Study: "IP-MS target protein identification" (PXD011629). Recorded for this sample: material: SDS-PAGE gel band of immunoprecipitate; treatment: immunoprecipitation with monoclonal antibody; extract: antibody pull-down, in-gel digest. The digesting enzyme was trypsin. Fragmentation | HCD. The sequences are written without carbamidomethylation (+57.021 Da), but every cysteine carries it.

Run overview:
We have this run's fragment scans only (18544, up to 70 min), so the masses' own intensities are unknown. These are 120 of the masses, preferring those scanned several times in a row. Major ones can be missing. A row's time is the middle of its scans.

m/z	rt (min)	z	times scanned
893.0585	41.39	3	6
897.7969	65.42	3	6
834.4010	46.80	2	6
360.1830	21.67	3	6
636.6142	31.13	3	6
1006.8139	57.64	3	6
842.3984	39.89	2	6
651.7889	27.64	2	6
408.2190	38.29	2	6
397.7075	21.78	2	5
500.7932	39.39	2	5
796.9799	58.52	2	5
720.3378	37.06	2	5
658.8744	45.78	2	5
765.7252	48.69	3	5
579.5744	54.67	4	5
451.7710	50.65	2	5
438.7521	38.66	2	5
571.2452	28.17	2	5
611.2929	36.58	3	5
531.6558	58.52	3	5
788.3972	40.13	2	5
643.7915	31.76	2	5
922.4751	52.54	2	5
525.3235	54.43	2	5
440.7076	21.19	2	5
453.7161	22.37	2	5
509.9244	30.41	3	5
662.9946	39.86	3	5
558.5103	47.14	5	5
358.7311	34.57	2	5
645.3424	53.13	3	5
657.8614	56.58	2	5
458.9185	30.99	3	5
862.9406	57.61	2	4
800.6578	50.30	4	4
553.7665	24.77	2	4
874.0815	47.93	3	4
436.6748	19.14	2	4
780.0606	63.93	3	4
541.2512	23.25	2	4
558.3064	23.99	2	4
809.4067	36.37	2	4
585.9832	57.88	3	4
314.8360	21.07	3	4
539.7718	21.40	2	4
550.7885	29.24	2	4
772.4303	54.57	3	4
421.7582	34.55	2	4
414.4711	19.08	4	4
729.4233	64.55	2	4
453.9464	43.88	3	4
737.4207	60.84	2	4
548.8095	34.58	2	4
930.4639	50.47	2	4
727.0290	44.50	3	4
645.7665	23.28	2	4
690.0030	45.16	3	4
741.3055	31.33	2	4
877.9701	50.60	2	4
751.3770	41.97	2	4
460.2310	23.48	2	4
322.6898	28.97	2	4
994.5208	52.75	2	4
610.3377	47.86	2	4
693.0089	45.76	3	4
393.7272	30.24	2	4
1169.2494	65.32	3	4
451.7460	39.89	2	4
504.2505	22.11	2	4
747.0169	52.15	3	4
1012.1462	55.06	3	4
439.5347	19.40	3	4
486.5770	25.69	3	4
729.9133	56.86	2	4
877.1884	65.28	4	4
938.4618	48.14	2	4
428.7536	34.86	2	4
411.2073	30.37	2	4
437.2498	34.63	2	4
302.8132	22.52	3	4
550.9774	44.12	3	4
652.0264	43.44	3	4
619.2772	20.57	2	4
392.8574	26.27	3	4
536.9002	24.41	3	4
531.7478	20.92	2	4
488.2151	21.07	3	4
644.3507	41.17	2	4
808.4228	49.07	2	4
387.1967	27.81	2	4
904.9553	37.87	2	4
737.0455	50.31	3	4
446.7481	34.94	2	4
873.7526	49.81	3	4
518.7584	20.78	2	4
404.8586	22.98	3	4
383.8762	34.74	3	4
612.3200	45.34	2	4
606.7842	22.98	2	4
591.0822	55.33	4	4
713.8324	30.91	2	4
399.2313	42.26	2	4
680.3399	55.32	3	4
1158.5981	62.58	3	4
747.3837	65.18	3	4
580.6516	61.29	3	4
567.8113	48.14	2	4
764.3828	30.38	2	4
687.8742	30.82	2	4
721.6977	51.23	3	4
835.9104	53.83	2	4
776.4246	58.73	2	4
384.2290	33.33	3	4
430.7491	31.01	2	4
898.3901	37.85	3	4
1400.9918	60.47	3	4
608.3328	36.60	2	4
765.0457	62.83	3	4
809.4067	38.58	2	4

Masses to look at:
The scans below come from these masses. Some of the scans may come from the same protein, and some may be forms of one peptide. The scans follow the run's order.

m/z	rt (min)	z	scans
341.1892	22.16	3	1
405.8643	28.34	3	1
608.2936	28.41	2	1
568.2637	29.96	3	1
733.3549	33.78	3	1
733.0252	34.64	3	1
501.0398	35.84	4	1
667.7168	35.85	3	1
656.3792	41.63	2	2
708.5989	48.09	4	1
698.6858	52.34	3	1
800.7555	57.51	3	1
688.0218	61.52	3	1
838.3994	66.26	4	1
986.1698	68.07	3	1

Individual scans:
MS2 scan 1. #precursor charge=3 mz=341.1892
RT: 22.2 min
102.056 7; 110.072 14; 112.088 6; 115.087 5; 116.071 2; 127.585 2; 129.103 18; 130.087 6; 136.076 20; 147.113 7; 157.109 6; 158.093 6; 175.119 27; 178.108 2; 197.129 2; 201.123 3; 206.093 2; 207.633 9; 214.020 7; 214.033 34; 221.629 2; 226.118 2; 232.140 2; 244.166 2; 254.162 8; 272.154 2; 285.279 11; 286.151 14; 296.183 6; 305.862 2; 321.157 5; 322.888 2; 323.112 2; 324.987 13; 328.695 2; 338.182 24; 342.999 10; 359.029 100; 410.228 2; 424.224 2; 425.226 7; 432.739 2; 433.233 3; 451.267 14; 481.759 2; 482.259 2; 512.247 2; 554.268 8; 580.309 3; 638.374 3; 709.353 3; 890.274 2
Explained peaks:
* 175.119 = y1
* 338.182 = y2
* 451.267 = y3
* 580.309 = y4
* 709.353 = y5
* 433.233 = y6²⁺
* 157.109 = b2²⁺
* 221.629 = b3²⁺
* 286.151 = b4²⁺
* 424.224 = b6²⁺
* 158.093 = y1-NH3
* 321.157 = y2-NH3
* 296.183 = b2-NH3
* 425.226 = b3-NH3
* 554.268 = b4-NH3
* 102.056 = imm. E
* 112.088 = imm. R-NH3
* 136.076 = imm. Y
Possible identities: {"RREELYR": "confident, 99%"}
Protein: Nuclear receptor coactivator 5 (NCOA5, Q9HCD5, Homo sapiens)

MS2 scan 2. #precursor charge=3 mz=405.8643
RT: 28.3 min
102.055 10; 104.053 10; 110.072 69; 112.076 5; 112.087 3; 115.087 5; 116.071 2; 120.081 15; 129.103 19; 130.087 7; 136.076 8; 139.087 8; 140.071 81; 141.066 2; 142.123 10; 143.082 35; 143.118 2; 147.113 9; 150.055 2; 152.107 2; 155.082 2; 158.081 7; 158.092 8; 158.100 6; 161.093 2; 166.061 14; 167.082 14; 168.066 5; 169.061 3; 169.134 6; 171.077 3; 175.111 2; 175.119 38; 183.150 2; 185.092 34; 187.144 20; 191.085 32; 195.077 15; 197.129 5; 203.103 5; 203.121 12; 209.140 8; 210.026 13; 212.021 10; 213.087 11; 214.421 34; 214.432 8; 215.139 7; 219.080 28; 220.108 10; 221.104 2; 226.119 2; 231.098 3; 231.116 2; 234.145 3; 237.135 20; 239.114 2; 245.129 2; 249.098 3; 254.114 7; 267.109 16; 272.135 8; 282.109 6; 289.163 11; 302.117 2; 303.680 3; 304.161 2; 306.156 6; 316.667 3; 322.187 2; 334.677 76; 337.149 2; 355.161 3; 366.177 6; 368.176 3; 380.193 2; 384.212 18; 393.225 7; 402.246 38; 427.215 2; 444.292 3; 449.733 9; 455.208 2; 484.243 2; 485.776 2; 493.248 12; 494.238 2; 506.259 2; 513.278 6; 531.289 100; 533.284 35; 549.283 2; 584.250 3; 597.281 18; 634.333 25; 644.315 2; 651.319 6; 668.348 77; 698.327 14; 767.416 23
Explained peaks:
* 175.119 = y1
* 289.163 = y2
* 402.246 = y3
* 531.289 = y4
* 668.348 = y5
* 334.677 = y5²⁺
* 767.416 = y6
* 384.212 = y6²⁺
* 449.733 = y7²⁺
* 493.248 = y8²⁺
* 231.098 = b2
* 158.092 = y1-NH3
* 272.135 = y2-NH3
* 513.278 = y4-H2O
* 651.319 = y5-NH3
* 484.243 = y8-H2O²⁺
* 213.087 = b2-H2O
* 455.208 = b8-H2O²⁺
* 102.055 = a1
* 203.103 = a2
* 191.085 = int. SM-CO
* 203.121 = int. MV-CO
* 209.140 = int. VH-CO
* 219.080 = int. SM
* 231.116 = int. MV
* 237.135 = int. VH
* 239.114 = int. HE-CO
* 249.098 = int. HE-H2O
* 267.109 = int. HE
* 366.177 = int. VHE
* 368.176 = int. MVH
* 380.193 = int. HEL
* 494.238 = int. HELN
* 104.053 = imm. M
* 110.072 = imm. H
* 112.087 = imm. R-NH3
Possible identities: {"ETSMVHELNR": "confident, 99%"}
Protein: Protein transport protein Sec61 subunit alpha isoform 1 (SEC61A1, P61619, Homo sapiens) (or a close relative)

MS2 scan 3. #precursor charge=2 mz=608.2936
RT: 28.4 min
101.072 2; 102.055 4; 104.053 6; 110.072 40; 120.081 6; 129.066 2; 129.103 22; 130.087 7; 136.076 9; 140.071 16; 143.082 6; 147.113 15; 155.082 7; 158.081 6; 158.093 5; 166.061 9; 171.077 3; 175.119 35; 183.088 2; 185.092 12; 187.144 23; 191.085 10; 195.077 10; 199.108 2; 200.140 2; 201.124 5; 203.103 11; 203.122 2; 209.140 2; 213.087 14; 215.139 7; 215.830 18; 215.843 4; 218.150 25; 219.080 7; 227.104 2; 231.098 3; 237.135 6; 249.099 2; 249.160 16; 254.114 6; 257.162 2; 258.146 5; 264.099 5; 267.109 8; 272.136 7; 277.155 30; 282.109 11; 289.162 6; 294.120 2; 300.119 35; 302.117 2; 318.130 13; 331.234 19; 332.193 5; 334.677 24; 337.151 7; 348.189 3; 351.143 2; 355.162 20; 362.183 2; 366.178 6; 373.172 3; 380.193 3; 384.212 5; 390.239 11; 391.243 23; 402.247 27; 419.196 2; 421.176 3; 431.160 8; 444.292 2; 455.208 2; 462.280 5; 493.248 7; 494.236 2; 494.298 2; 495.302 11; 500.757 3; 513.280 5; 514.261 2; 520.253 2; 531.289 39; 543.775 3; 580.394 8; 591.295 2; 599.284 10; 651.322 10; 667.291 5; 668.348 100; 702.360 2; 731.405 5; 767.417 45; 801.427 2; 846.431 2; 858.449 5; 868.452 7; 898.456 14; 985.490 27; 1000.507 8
The same neutral mass as scan 2, in a different charge state and at about the same time. Shared peaks include scan 2's y2, y3, y4, y5, y5²⁺, y6, y6²⁺ and y8²⁺.
Explained peaks:
* 175.119 = y1
* 289.162 = y2
* 402.247 = y3
* 531.289 = y4
* 668.348 = y5
* 334.677 = y5²⁺
* 767.417 = y6
* 384.212 = y6²⁺
* 898.456 = y7
* 985.490 = y8
* 493.248 = y8²⁺
* 543.775 = y9²⁺
* 231.098 = b2
* 318.130 = b3
* 158.093 = y1-NH3
* 272.136 = y2-NH3
* 513.280 = y4-H2O
* 514.261 = y4-NH3
* 651.322 = y5-NH3
* 213.087 = b2-H2O
* 300.119 = b3-H2O
* 431.160 = b4-H2O
* 667.291 = b6-H2O
* 455.208 = b8-H2O²⁺
* 102.055 = a1
* 203.103 = a2
* 599.284 = precursor-H2O²⁺
* 191.085 = int. SM-CO
* 209.140 = int. VH-CO
* 219.080 = int. SM
* 237.135 = int. VH
* 249.099 = int. HE-H2O
* 267.109 = int. HE
* 362.183 = int. HEL-H2O
* 366.178 = int. VHE
* 380.193 = int. HEL
* 419.196 = int. TSMV
* 494.236 = int. HELN
* 104.053 = imm. M
* 110.072 = imm. H
Possible identities: {"ETSMVHELNR": "confident, 99%"}
Protein: Protein transport protein Sec61 subunit alpha isoform 1 (SEC61A1, P61619, Homo sapiens) (or a close relative)

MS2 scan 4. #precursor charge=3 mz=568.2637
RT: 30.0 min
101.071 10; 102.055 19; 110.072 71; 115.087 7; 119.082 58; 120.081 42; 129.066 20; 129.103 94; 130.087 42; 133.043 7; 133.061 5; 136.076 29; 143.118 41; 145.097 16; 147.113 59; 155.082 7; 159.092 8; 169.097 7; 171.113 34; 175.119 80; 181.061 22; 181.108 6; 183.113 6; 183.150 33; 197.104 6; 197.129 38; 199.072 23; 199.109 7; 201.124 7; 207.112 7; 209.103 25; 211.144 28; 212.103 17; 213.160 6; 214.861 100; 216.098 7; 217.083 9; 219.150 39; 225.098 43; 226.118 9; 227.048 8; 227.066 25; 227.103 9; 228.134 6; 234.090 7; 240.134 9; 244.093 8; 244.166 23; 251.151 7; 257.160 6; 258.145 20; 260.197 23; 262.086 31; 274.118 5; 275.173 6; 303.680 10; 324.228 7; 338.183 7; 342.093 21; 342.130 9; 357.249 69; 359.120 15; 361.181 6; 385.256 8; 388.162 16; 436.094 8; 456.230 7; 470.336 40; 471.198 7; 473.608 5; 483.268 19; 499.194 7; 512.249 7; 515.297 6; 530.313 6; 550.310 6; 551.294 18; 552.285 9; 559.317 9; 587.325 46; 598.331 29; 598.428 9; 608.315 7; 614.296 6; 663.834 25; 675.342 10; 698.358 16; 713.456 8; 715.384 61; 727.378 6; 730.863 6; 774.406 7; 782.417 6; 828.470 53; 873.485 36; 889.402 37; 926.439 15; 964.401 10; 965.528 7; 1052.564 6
Explained peaks:
* 175.119 = y1
* 587.325 = y5
* 715.384 = y6
* 828.470 = y7
* 965.528 = y8
* 483.268 = y8²⁺
* 1052.564 = y9
* 608.315 = y10²⁺
* 698.358 = y6-NH3
* 663.834 = y11-NH3²⁺
* 227.066 = b2-H2O
* 342.093 = b3-H2O
* 102.055 = a1
* 217.083 = a2
* 338.183 = int. SHL
* 359.120 = int. DDQ
* 388.162 = int. YSH
* 101.071 = imm. Q
* 110.072 = imm. H
* 136.076 = imm. Y
Possible identities: {"EDDQYSHLQGNQLR": "confident, 99%"}
Protein: T-cell surface glycoprotein CD3 gamma chain (CD3G, P09693, Homo sapiens)

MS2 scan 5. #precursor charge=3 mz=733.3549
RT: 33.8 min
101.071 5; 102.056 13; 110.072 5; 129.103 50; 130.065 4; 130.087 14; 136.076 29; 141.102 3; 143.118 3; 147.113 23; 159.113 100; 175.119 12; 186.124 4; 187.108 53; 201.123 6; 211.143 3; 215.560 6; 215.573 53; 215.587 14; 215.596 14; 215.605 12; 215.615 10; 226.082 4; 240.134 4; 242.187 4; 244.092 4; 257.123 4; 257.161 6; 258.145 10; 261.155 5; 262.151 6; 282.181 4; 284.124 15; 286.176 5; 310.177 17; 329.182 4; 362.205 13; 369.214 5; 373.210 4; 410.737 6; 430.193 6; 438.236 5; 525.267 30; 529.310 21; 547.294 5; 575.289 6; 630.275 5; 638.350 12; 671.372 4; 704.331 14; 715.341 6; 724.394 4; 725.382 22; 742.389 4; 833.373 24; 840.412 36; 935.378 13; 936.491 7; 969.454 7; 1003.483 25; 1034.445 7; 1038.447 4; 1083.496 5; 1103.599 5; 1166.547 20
Explained peaks:
* 147.113 = y1
* 310.177 = y2
* 438.236 = y3
* 525.267 = y4
* 638.350 = y5
* 725.382 = y6
* 840.412 = y7
* 969.454 = y8
* 1083.496 = y9
* 187.108 = b2
* 286.176 = b3
* 373.210 = b4
* 129.103 = y1-H2O
* 130.087 = y1-NH3
* 159.113 = a2
* 201.123 = int. SL
* 226.082 = int. NE-H2O
* 242.187 = int. LK
* 244.092 = int. NE
* 329.182 = int. ISQ
* 101.071 = imm. Q
* 102.056 = imm. E
* 136.076 = imm. Y
Possible identities: {"SVVSLKNEEENEN[Deamidated]SISQYK": "confident, 99%"}
Protein: Small ribosomal subunit protein mS35 (MRPS35, P82673, Homo sapiens)

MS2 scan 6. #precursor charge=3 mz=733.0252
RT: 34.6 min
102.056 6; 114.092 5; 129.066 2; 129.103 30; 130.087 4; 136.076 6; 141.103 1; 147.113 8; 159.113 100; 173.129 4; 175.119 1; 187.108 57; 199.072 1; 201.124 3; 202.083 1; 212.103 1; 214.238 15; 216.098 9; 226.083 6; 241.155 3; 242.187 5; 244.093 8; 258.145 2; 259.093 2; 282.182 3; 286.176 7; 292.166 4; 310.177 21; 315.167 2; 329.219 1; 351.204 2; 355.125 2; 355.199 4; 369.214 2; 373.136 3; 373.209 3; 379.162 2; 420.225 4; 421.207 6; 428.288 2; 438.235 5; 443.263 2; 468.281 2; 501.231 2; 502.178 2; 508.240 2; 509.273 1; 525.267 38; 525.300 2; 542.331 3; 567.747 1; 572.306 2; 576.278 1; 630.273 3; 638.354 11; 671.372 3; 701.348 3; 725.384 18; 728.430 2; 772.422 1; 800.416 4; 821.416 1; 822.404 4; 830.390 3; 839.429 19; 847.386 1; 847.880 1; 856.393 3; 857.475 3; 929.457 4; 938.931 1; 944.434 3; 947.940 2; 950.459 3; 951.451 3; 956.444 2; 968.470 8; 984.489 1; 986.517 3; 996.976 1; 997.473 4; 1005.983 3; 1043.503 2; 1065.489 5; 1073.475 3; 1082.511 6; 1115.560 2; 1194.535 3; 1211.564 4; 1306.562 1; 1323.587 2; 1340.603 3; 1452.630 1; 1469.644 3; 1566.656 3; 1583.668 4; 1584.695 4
Relative to scan 5, this peptide measures about 0.99 Da lighter. The peaks in common include that scan's b3, b4, y1, y2, y3, y4, y5 and y6. Moved by the same mass: that scan's y7 to 839.429, y8 to 968.470, y9 to 1082.511.
Explained peaks:
* 147.113 = y1
* 310.177 = y2
* 438.235 = y3
* 525.267 = y4
* 638.354 = y5
* 725.384 = y6
* 839.429 = y7
* 968.470 = y8
* 1082.511 = y9
* 1211.564 = y10
* 1340.603 = y11
* 1469.644 = y12
* 856.393 = y14²⁺
* 956.444 = y16²⁺
* 1005.983 = y17²⁺
* 187.108 = b2
* 286.176 = b3
* 373.209 = b4
* 728.430 = b7
* 857.475 = b8
* 986.517 = b9
* 1115.560 = b10
* 129.103 = y1-H2O
* 130.087 = y1-NH3
* 292.166 = y2-H2O
* 420.225 = y3-H2O
* 421.207 = y3-NH3
* 508.240 = y4-NH3
* 821.416 = y7-H2O
* 822.404 = y7-NH3
* 950.459 = y8-H2O
* 951.451 = y8-NH3
* 1065.489 = y9-NH3
* 1194.535 = y10-NH3
* 1566.656 = y13-NH3
* 847.386 = y14-H2O²⁺
* 847.880 = y14-NH3²⁺
* 947.940 = y16-NH3²⁺
* 996.976 = y17-H2O²⁺
* 997.473 = y17-NH3²⁺
* 355.199 = b4-H2O
* 468.281 = b5-H2O
* 159.113 = a2
* 173.129 = int. SL-CO
* 201.124 = int. SL
* 202.083 = int. NS
* 216.098 = int. SQ
* 226.083 = int. NE-H2O
* 242.187 = int. LK
* 244.093 = int. NE
* 259.093 = int. EE
* 315.167 = int. NSI
* 329.219 = int. SLK
* 355.125 = int. NEE-H2O
* 373.136 = int. NEE
* 379.162 = int. SQY
* 428.288 = int. VSLK
* 443.263 = int. SLKN
* 501.231 = int. KNEE
* 502.178 = int. NEEE
* 102.056 = imm. E
* 136.076 = imm. Y
Possible identities: {"SVVSLKNEEENENSISQYK": "confident, 99%"}
Protein: Small ribosomal subunit protein mS35 (MRPS35, P82673, Homo sapiens)

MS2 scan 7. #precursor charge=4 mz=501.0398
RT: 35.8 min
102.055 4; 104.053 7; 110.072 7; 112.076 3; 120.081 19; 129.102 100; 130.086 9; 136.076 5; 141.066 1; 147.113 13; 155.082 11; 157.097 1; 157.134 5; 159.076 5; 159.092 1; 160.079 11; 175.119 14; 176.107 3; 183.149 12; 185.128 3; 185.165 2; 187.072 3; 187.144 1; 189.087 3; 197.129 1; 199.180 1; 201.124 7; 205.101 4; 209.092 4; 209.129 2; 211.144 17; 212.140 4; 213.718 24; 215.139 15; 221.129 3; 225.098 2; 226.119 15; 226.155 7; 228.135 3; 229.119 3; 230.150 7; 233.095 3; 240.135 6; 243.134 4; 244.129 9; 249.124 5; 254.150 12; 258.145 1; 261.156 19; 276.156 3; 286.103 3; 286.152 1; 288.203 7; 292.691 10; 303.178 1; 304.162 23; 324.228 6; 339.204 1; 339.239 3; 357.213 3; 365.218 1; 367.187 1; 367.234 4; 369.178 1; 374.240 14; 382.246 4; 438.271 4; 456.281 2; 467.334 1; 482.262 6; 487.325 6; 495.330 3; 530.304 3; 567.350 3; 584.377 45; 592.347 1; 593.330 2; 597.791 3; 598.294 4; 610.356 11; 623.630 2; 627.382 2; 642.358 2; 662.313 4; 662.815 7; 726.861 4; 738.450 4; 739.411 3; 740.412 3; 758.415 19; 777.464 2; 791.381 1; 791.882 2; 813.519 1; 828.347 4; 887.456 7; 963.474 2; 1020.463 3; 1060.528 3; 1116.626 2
Explained peaks:
* 147.113 = y1
* 261.156 = y2
* 374.240 = y3
* 487.325 = y4
* 584.377 = y5
* 292.691 = y5²⁺
* 813.519 = y7
* 1116.626 = y10
* 226.155 = b2
* 382.246 = b4
* 495.330 = b5
* 610.356 = b6
* 738.450 = b7
* 129.102 = y1-H2O
* 130.086 = y1-NH3
* 244.129 = y2-NH3
* 357.213 = y3-NH3
* 567.350 = y5-NH3
* 209.129 = b2-NH3
* 365.218 = b4-NH3
* 592.347 = b6-H2O
* 593.330 = b6-NH3
* 467.334 = a5
* 254.150 = int. PGV
* 324.228 = int. PII
* 339.239 = int. KPI
* 367.234 = int. PGVI
* 438.271 = int. PIIN
* 456.281 = int. VIDK
* 482.262 = int. PGVID
* 120.081 = imm. F
Possible identities: {"KPGVIDKFTSDTKPIINK": "confident, 99%"}
Protein: Nuclear pore complex protein Nup93 (NUP93, Q8N1F7, Homo sapiens)

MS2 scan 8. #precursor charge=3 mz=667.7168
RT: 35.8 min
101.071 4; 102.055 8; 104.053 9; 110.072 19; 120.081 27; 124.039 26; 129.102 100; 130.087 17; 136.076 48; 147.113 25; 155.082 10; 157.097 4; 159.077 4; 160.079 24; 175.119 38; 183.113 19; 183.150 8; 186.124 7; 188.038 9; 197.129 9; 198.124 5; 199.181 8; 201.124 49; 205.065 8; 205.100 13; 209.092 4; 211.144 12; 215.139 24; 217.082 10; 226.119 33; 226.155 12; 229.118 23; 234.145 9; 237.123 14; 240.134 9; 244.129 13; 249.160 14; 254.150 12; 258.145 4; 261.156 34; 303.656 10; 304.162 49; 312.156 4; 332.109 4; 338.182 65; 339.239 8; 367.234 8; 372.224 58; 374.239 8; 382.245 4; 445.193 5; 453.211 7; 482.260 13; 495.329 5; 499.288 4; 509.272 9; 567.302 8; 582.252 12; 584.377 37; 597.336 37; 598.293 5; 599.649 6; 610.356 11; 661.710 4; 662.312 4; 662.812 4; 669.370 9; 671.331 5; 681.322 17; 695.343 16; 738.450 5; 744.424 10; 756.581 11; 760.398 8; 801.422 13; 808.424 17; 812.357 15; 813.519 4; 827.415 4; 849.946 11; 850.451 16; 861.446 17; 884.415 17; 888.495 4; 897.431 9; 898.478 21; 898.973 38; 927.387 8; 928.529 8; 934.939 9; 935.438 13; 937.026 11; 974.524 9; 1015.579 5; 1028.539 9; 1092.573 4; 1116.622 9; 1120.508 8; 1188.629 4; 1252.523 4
The same neutral mass as scan 7, at another charge and at about the same time. The peaks in common include that scan's b6, b7, y1, y2, y3, y5, y7 and y10.
Explained peaks:
* 147.113 = y1
* 261.156 = y2
* 374.239 = y3
* 584.377 = y5
* 813.519 = y7
* 1015.579 = y9
* 1116.622 = y10
* 888.495 = y16²⁺
* 937.026 = y17²⁺
* 226.155 = b2
* 382.245 = b4
* 495.329 = b5
* 610.356 = b6
* 738.450 = b7
* 1188.629 = b11
* 129.102 = y1-H2O
* 130.087 = y1-NH3
* 244.129 = y2-NH3
* 499.288 = y9-H2O²⁺
* 183.113 = b4-NH3²⁺
* 661.710 = precursor-H2O³⁺
* 120.081 = imm. F
Possible identities: {"KPGVIDKFTSDTKPIINK": "confident, 99%"}
Protein: Nuclear pore complex protein Nup93 (NUP93, Q8N1F7, Homo sapiens)

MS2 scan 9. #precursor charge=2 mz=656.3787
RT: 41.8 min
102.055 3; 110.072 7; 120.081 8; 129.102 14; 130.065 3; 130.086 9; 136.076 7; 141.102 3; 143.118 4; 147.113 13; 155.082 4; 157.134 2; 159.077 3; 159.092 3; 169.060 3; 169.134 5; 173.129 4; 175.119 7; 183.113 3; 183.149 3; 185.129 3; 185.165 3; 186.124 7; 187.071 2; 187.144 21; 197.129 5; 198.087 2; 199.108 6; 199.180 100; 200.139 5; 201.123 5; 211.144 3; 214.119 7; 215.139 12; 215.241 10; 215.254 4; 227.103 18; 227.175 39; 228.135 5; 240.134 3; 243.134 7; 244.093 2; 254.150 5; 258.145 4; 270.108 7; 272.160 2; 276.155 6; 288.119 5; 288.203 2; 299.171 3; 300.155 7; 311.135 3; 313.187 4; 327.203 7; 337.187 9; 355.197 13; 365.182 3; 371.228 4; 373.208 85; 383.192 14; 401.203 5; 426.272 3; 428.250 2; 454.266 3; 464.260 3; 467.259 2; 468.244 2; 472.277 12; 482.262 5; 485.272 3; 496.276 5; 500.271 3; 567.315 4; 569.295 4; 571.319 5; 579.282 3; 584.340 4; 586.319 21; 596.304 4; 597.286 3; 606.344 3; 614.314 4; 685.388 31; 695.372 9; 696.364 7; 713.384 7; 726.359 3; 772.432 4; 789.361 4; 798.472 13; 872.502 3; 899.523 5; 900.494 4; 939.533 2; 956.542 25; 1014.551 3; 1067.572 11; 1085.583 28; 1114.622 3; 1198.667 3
Explained peaks:
* 147.113 = y1
* 276.155 = y2
* 373.208 = y3
* 472.277 = y4
* 586.319 = y5
* 685.388 = y6
* 798.472 = y7
* 899.523 = y8
* 956.542 = y9
* 1085.583 = y10
* 1198.667 = y11
* 227.175 = b2
* 129.102 = y1-H2O
* 130.086 = y1-NH3
* 258.145 = y2-H2O
* 355.197 = y3-H2O
* 454.266 = y4-H2O
* 569.295 = y5-NH3
* 1067.572 = y10-H2O
* 496.276 = b5-H2O
* 199.180 = a2
* 159.077 = int. GT
* 169.060 = int. EG-H2O
* 169.134 = int. VP-CO
* 186.124 = int. VN-CO
* 187.071 = int. EG
* 187.144 = int. TI-CO
* 197.129 = int. VP
* 199.108 = int. PE-CO
* 214.119 = int. VN
* 215.139 = int. TI
* 227.103 = int. PE
* 243.134 = int. LE
* 254.150 = int. GTI-H2O
* 270.108 = int. EGT-H2O
* 272.160 = int. GTI
* 288.119 = int. EGT
* 300.155 = int. LEG
* 313.187 = int. VNV
* 327.203 = int. IVN
* 371.228 = int. GTIV
* 401.203 = int. LEGT
* 426.272 = int. IVNV
* 428.250 = int. TIVN
* 102.055 = imm. E
Possible identities: {"LLEGTIVNVPEK": "confident, 99%"}
Protein: ATP-dependent clpX-like chaperone, mitochondrial (CLPX, O76031, Homo sapiens)

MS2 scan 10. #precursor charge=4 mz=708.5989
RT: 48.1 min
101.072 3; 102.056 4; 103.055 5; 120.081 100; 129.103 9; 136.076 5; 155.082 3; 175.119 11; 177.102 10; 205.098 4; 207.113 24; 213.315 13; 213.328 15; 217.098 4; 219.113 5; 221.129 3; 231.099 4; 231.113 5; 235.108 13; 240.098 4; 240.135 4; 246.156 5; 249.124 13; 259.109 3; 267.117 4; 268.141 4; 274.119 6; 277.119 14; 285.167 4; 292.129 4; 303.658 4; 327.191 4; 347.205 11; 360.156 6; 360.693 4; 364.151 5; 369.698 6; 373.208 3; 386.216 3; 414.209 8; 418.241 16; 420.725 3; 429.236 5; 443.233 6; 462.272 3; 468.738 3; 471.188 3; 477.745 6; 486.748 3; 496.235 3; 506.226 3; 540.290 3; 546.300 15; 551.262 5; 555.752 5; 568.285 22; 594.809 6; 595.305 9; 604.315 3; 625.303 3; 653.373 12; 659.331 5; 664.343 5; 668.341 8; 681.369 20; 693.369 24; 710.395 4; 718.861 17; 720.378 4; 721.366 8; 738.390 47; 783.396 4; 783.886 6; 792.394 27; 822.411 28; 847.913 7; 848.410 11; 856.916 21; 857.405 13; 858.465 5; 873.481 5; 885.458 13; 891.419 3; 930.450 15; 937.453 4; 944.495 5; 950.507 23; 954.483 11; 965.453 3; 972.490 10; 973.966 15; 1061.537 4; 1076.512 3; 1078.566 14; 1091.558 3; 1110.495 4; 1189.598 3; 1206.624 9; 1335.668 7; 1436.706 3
Explained peaks:
* 175.119 = y1
* 246.156 = y2
* 347.205 = y3
* 418.241 = y4
* 546.300 = y5
* 693.369 = y6
* 822.411 = y7
* 950.507 = y8
* 1078.566 = y9
* 1206.624 = y10
* 1335.668 = y11
* 668.341 = y11²⁺
* 1436.706 = y12
* 718.861 = y12²⁺
* 792.394 = y13²⁺
* 856.916 = y14²⁺
* 930.450 = y15²⁺
* 973.966 = y16²⁺
* 285.167 = b2
* 414.209 = b3
* 568.285 = b5
* 681.369 = b6
* 738.390 = b7
* 369.698 = b7²⁺
* 885.458 = b8
* 443.233 = b8²⁺
* 972.490 = b9
* 486.748 = b9²⁺
* 1061.537 = y9-NH3
* 1189.598 = y10-NH3
* 594.809 = y10-H2O²⁺
* 595.305 = y10-NH3²⁺
* 659.331 = y11-H2O²⁺
* 783.396 = y13-H2O²⁺
* 783.886 = y13-NH3²⁺
* 847.913 = y14-H2O²⁺
* 848.410 = y14-NH3²⁺
* 965.453 = y16-NH3²⁺
* 268.141 = b2-NH3
* 551.262 = b5-NH3
* 664.343 = b6-NH3
* 720.378 = b7-H2O
* 721.366 = b7-NH3
* 360.693 = b7-H2O²⁺
* 954.483 = b9-H2O
* 477.745 = b9-H2O²⁺
* 101.072 = a1
* 386.216 = a3
* 540.290 = a5
* 653.373 = a6
* 710.395 = a7
* 944.495 = a9
* 155.082 = int. PG
* 177.102 = int. GF-CO
* 205.098 = int. GF
* 207.113 = int. FS-CO
* 217.098 = int. FS-H2O
* 221.129 = int. FT-CO
* 231.099 = int. TE
* 231.113 = int. FT-H2O
* 235.108 = int. FS
* 249.124 = int. FT
* 259.109 = int. FE-H2O
* 274.119 = int. GFS-H2O
* 277.119 = int. FE
* 292.129 = int. GFS
* 364.151 = int. SFE
* 506.226 = int. FTEQ
* 102.056 = imm. E
* 120.081 = imm. F
Possible identities: {"QREPGLGFSFEFTEQQKEFQATAR": "confident, 98%"}
Protein: Medium-chain specific acyl-CoA dehydrogenase, mitochondrial (ACADM, P11310, Homo sapiens)

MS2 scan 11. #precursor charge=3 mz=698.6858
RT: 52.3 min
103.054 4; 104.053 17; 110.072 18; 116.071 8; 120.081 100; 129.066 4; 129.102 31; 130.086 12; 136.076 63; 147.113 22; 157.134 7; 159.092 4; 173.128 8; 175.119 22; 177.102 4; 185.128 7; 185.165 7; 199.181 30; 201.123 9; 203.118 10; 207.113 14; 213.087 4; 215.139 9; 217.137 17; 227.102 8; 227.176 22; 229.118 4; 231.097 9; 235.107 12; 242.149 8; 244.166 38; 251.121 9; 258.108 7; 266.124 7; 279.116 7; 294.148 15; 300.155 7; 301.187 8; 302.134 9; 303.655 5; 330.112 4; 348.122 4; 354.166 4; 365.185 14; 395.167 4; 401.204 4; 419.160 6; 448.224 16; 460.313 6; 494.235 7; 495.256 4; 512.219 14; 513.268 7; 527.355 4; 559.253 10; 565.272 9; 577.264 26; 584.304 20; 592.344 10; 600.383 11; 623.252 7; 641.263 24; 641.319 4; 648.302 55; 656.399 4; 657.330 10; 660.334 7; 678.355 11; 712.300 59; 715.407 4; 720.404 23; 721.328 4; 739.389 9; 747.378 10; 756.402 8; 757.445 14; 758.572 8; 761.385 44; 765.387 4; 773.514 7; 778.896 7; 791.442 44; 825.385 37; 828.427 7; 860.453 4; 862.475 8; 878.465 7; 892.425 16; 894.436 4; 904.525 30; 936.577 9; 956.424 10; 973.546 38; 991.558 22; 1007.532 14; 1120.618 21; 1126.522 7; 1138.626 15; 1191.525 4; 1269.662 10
Explained peaks:
* 147.113 = y1
* 294.148 = y2
* 365.185 = y3
* 512.219 = y4
* 641.263 = y5
* 712.300 = y6
* 825.385 = y7
* 956.424 = y8
* 227.176 = b2
* 592.344 = b5
* 720.404 = b6
* 791.442 = b7
* 904.525 = b8
* 991.558 = b9
* 1138.626 = b10
* 1269.662 = b11
* 129.102 = y1-H2O
* 130.086 = y1-NH3
* 301.187 = y3-CH4SO
* 448.224 = y4-CH4SO
* 577.264 = y5-CH4SO
* 623.252 = y5-H2O
* 648.302 = y6-CH4SO
* 761.385 = y7-CH4SO
* 892.425 = y8-CH4SO
* 1126.522 = y10-CH4SO
* 973.546 = b9-H2O
* 1120.618 = b10-H2O
* 199.181 = a2
* 157.134 = int. AI-CO
* 173.128 = int. IS-CO
* 185.128 = int. AI
* 201.123 = int. IS
* 207.113 = int. SF-CO
* 229.118 = int. VE
* 235.107 = int. SF
* 251.121 = int. FM-CO
* 266.124 = int. HQ
* 279.116 = int. FM
* 330.112 = int. AEM[Oxidation]-H2O
* 348.122 = int. AEM[Oxidation]
* 395.167 = int. EHQ
* 419.160 = int. AEM[Oxidation]A
* 494.235 = int. VEHQ
* 104.053 = imm. M
* 110.072 = imm. H
* 120.081 = imm. F
Possible identities: {"LLVEHQAISFMLAEM[Oxidation]AM[Oxidation]K": "confident, 99%"}
Protein: Medium-chain specific acyl-CoA dehydrogenase, mitochondrial (ACADM, P11310, Homo sapiens)
Probably mixed in: IQFHNVKPEYLDAYNSLTEAVLPK, 4+, precursor 698.12. Ions: b2 242.149, y2 244.166, y5 527.355, y6 656.399, b6 739.389, y7 757.445

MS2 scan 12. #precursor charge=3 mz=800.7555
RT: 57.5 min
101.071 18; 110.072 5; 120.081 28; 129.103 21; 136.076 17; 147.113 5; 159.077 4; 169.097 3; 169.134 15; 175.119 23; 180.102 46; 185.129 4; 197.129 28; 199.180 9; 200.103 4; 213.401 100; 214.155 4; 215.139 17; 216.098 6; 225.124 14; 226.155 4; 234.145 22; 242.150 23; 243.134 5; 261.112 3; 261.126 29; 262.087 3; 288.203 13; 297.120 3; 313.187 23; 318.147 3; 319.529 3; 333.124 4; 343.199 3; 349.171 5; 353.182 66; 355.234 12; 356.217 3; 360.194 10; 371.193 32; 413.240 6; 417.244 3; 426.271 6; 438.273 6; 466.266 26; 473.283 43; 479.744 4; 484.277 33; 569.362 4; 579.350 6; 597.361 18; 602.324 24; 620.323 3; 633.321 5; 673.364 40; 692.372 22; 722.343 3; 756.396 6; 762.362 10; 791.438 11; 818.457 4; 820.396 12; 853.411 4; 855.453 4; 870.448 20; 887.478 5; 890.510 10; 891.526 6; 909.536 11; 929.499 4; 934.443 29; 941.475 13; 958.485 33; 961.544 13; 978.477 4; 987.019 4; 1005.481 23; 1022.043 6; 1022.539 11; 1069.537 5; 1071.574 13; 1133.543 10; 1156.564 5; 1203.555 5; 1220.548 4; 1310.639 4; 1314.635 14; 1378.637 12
Explained peaks:
* 175.119 = y1
* 288.203 = y2
* 473.283 = y4
* 602.324 = y5
* 673.364 = y6
* 820.396 = y7
* 934.443 = y8
* 1005.481 = y9
* 1133.543 = y10
* 1378.637 = y13
* 243.134 = b2
* 371.193 = b3
* 484.277 = b4
* 597.361 = b5
* 909.536 = b8
* 756.396 = y7-CH4SO
* 870.448 = y8-CH4SO
* 941.475 = y9-CH4SO
* 1069.537 = y10-CH4SO
* 1156.564 = y11-CH4SO
* 1314.635 = y13-CH4SO
* 225.124 = b2-H2O
* 353.182 = b3-H2O
* 466.266 = b4-H2O
* 579.350 = b5-H2O
* 891.526 = b8-H2O
* 215.139 = a2
* 343.199 = a3
* 569.362 = a5
* 242.150 = int. ALG
* 313.187 = int. LQA
* 333.124 = int. ANM[Oxidation]
* 355.234 = int. LQL
* 426.271 = int. ILQA
* 101.071 = imm. Q
Possible identities: {"ELQLILQALGTSQANM[Oxidation]AEGQLR": "confident, 99%"}
Protein: Glutamyl-tRNA(Gln) amidotransferase subunit B, mitochondrial (GATB, O75879, Homo sapiens)

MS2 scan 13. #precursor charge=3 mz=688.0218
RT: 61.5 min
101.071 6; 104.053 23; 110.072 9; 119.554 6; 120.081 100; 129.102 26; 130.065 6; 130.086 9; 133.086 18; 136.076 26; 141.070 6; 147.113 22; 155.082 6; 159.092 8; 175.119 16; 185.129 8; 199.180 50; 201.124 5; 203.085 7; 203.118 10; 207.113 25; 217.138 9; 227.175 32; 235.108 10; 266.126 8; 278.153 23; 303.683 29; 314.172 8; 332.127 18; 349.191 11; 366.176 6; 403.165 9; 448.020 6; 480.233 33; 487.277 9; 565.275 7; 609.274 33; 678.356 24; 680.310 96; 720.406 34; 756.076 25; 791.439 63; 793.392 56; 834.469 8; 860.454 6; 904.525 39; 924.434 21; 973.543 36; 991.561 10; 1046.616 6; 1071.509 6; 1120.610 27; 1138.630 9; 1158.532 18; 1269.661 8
Relative to scan 11, this peptide measures about 31.99 Da lighter. Shared peaks include that scan's b2, b6, b7, b8, b9, b10, b11 and y1. Shifted by that mass: that scan's y4 to 480.233, y5 to 609.274, y6 to 680.310, y7 to 793.392, y8 to 924.434.
Explained peaks:
* 147.113 = y1
* 278.153 = y2
* 349.191 = y3
* 480.233 = y4
* 609.274 = y5
* 680.310 = y6
* 793.392 = y7
* 924.434 = y8
* 1071.509 = y9
* 1158.532 = y10
* 227.175 = b2
* 720.406 = b6
* 791.439 = b7
* 904.525 = b8
* 991.561 = b9
* 1138.630 = b10
* 1269.661 = b11
* 129.102 = y1-H2O
* 130.086 = y1-NH3
* 973.543 = b9-H2O
* 487.277 = b9-H2O²⁺
* 1120.610 = b10-H2O
* 199.180 = a2
* 185.129 = int. AI
* 201.124 = int. IS
* 203.085 = int. MA
* 207.113 = int. SF-CO
* 235.108 = int. SF
* 266.126 = int. HQ
* 314.172 = int. LAE
* 332.127 = int. AEM
* 366.176 = int. VEH
* 403.165 = int. AEMA
* 101.071 = imm. Q
* 104.053 = imm. M
* 110.072 = imm. H
* 120.081 = imm. F
Possible identities: {"LLVEHQAISFMLAEMAMK": "confident, 99%"}
Protein: Medium-chain specific acyl-CoA dehydrogenase, mitochondrial (ACADM, P11310, Homo sapiens)

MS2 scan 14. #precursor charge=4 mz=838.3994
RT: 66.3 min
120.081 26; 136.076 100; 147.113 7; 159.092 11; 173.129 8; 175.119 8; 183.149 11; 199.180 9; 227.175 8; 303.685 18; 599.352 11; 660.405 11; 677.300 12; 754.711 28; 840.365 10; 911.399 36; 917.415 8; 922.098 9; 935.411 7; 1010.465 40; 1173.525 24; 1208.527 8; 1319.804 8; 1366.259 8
Explained peaks:
* 147.113 = y1
* 935.411 = y7
* 1208.527 = y9
* 677.300 = b5
* 840.365 = b6
* 911.399 = b7
* 1010.465 = b8
* 1173.525 = b9
* 199.180 = int. LL-CO
* 227.175 = int. LL
* 136.076 = imm. Y
* 159.092 = imm. W
Possible identities: {"RQNYDYAVYLLTVLYHESWNTEEWEK as its M+1 isotope": "fairly confident, 90%"}
Protein: Small ribosomal subunit protein mS35 (MRPS35, P82673, Homo sapiens)

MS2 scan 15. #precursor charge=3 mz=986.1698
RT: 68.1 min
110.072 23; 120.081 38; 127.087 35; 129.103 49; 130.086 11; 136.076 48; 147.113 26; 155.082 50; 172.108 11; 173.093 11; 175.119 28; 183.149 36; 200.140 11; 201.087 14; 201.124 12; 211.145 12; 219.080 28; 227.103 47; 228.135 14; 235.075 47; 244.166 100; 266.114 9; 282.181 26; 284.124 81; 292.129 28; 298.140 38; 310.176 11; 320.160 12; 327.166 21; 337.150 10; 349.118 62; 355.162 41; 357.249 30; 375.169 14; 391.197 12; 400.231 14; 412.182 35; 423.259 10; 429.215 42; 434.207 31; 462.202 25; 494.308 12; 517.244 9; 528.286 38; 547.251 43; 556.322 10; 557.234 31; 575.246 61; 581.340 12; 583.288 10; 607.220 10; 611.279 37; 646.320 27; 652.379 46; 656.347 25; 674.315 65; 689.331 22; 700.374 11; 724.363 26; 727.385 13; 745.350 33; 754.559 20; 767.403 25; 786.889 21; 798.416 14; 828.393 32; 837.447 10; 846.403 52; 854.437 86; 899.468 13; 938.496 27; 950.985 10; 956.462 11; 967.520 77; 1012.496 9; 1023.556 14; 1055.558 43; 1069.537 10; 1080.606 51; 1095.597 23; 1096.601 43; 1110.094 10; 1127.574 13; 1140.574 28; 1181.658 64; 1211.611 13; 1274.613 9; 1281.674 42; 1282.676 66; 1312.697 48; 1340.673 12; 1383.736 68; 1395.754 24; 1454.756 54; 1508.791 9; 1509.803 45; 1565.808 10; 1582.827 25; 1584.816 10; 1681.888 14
Explained peaks: nothing assigned
Possible identities: no reliable match
Seems to contain ions of: SM[Oxidation]NINLWSEITELLYK, 2+, precursor 985.50. Ions: y1 147.113, b2 235.075, y2 310.176, b3 349.118, y3 423.259, b4 462.202, b6 689.331, y9 1095.597, y10 1281.674, y12 1508.791

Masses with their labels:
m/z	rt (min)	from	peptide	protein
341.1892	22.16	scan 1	RREELYR	NCOA5
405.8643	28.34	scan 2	ETSMVHELNR	SEC61A1 (or a close relative)
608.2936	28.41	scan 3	ETSMVHELNR	SEC61A1 (or a close relative)
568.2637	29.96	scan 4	EDDQYSHLQGNQLR	CD3G
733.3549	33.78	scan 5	SVVSLKNEEENEN[Deamidated]SISQYK	MRPS35
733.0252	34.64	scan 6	SVVSLKNEEENENSISQYK	MRPS35
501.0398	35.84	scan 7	KPGVIDKFTSDTKPIINK	NUP93
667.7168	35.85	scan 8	KPGVIDKFTSDTKPIINK	NUP93
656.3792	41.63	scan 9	LLEGTIVNVPEK	CLPX
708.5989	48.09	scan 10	QREPGLGFSFEFTEQQKEFQATAR	ACADM
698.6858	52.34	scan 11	LLVEHQAISFMLAEM[Oxidation]AM[Oxidation]K	ACADM
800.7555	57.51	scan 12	ELQLILQALGTSQANM[Oxidation]AEGQLR	GATB
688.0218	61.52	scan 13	LLVEHQAISFMLAEMAMK	ACADM
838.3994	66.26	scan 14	RQNYDYAVYLLTVLYHESWNTEEWEK as its M+1 isotope	MRPS35
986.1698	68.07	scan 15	not assigned	-

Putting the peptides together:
- Scans 5, 6 and 14: 2 peptides of Small ribosomal subunit protein mS35 (MRPS35, P82673, Homo sapiens). These scans cover residues 216-241 and 295-313 of its 323 residues.
- Scans 10, 11 and 13: 2 peptides of Medium-chain specific acyl-CoA dehydrogenase, mitochondrial (ACADM, P11310, Homo sapiens). These scans cover residues 30-53 and 312-329 of its 421 residues.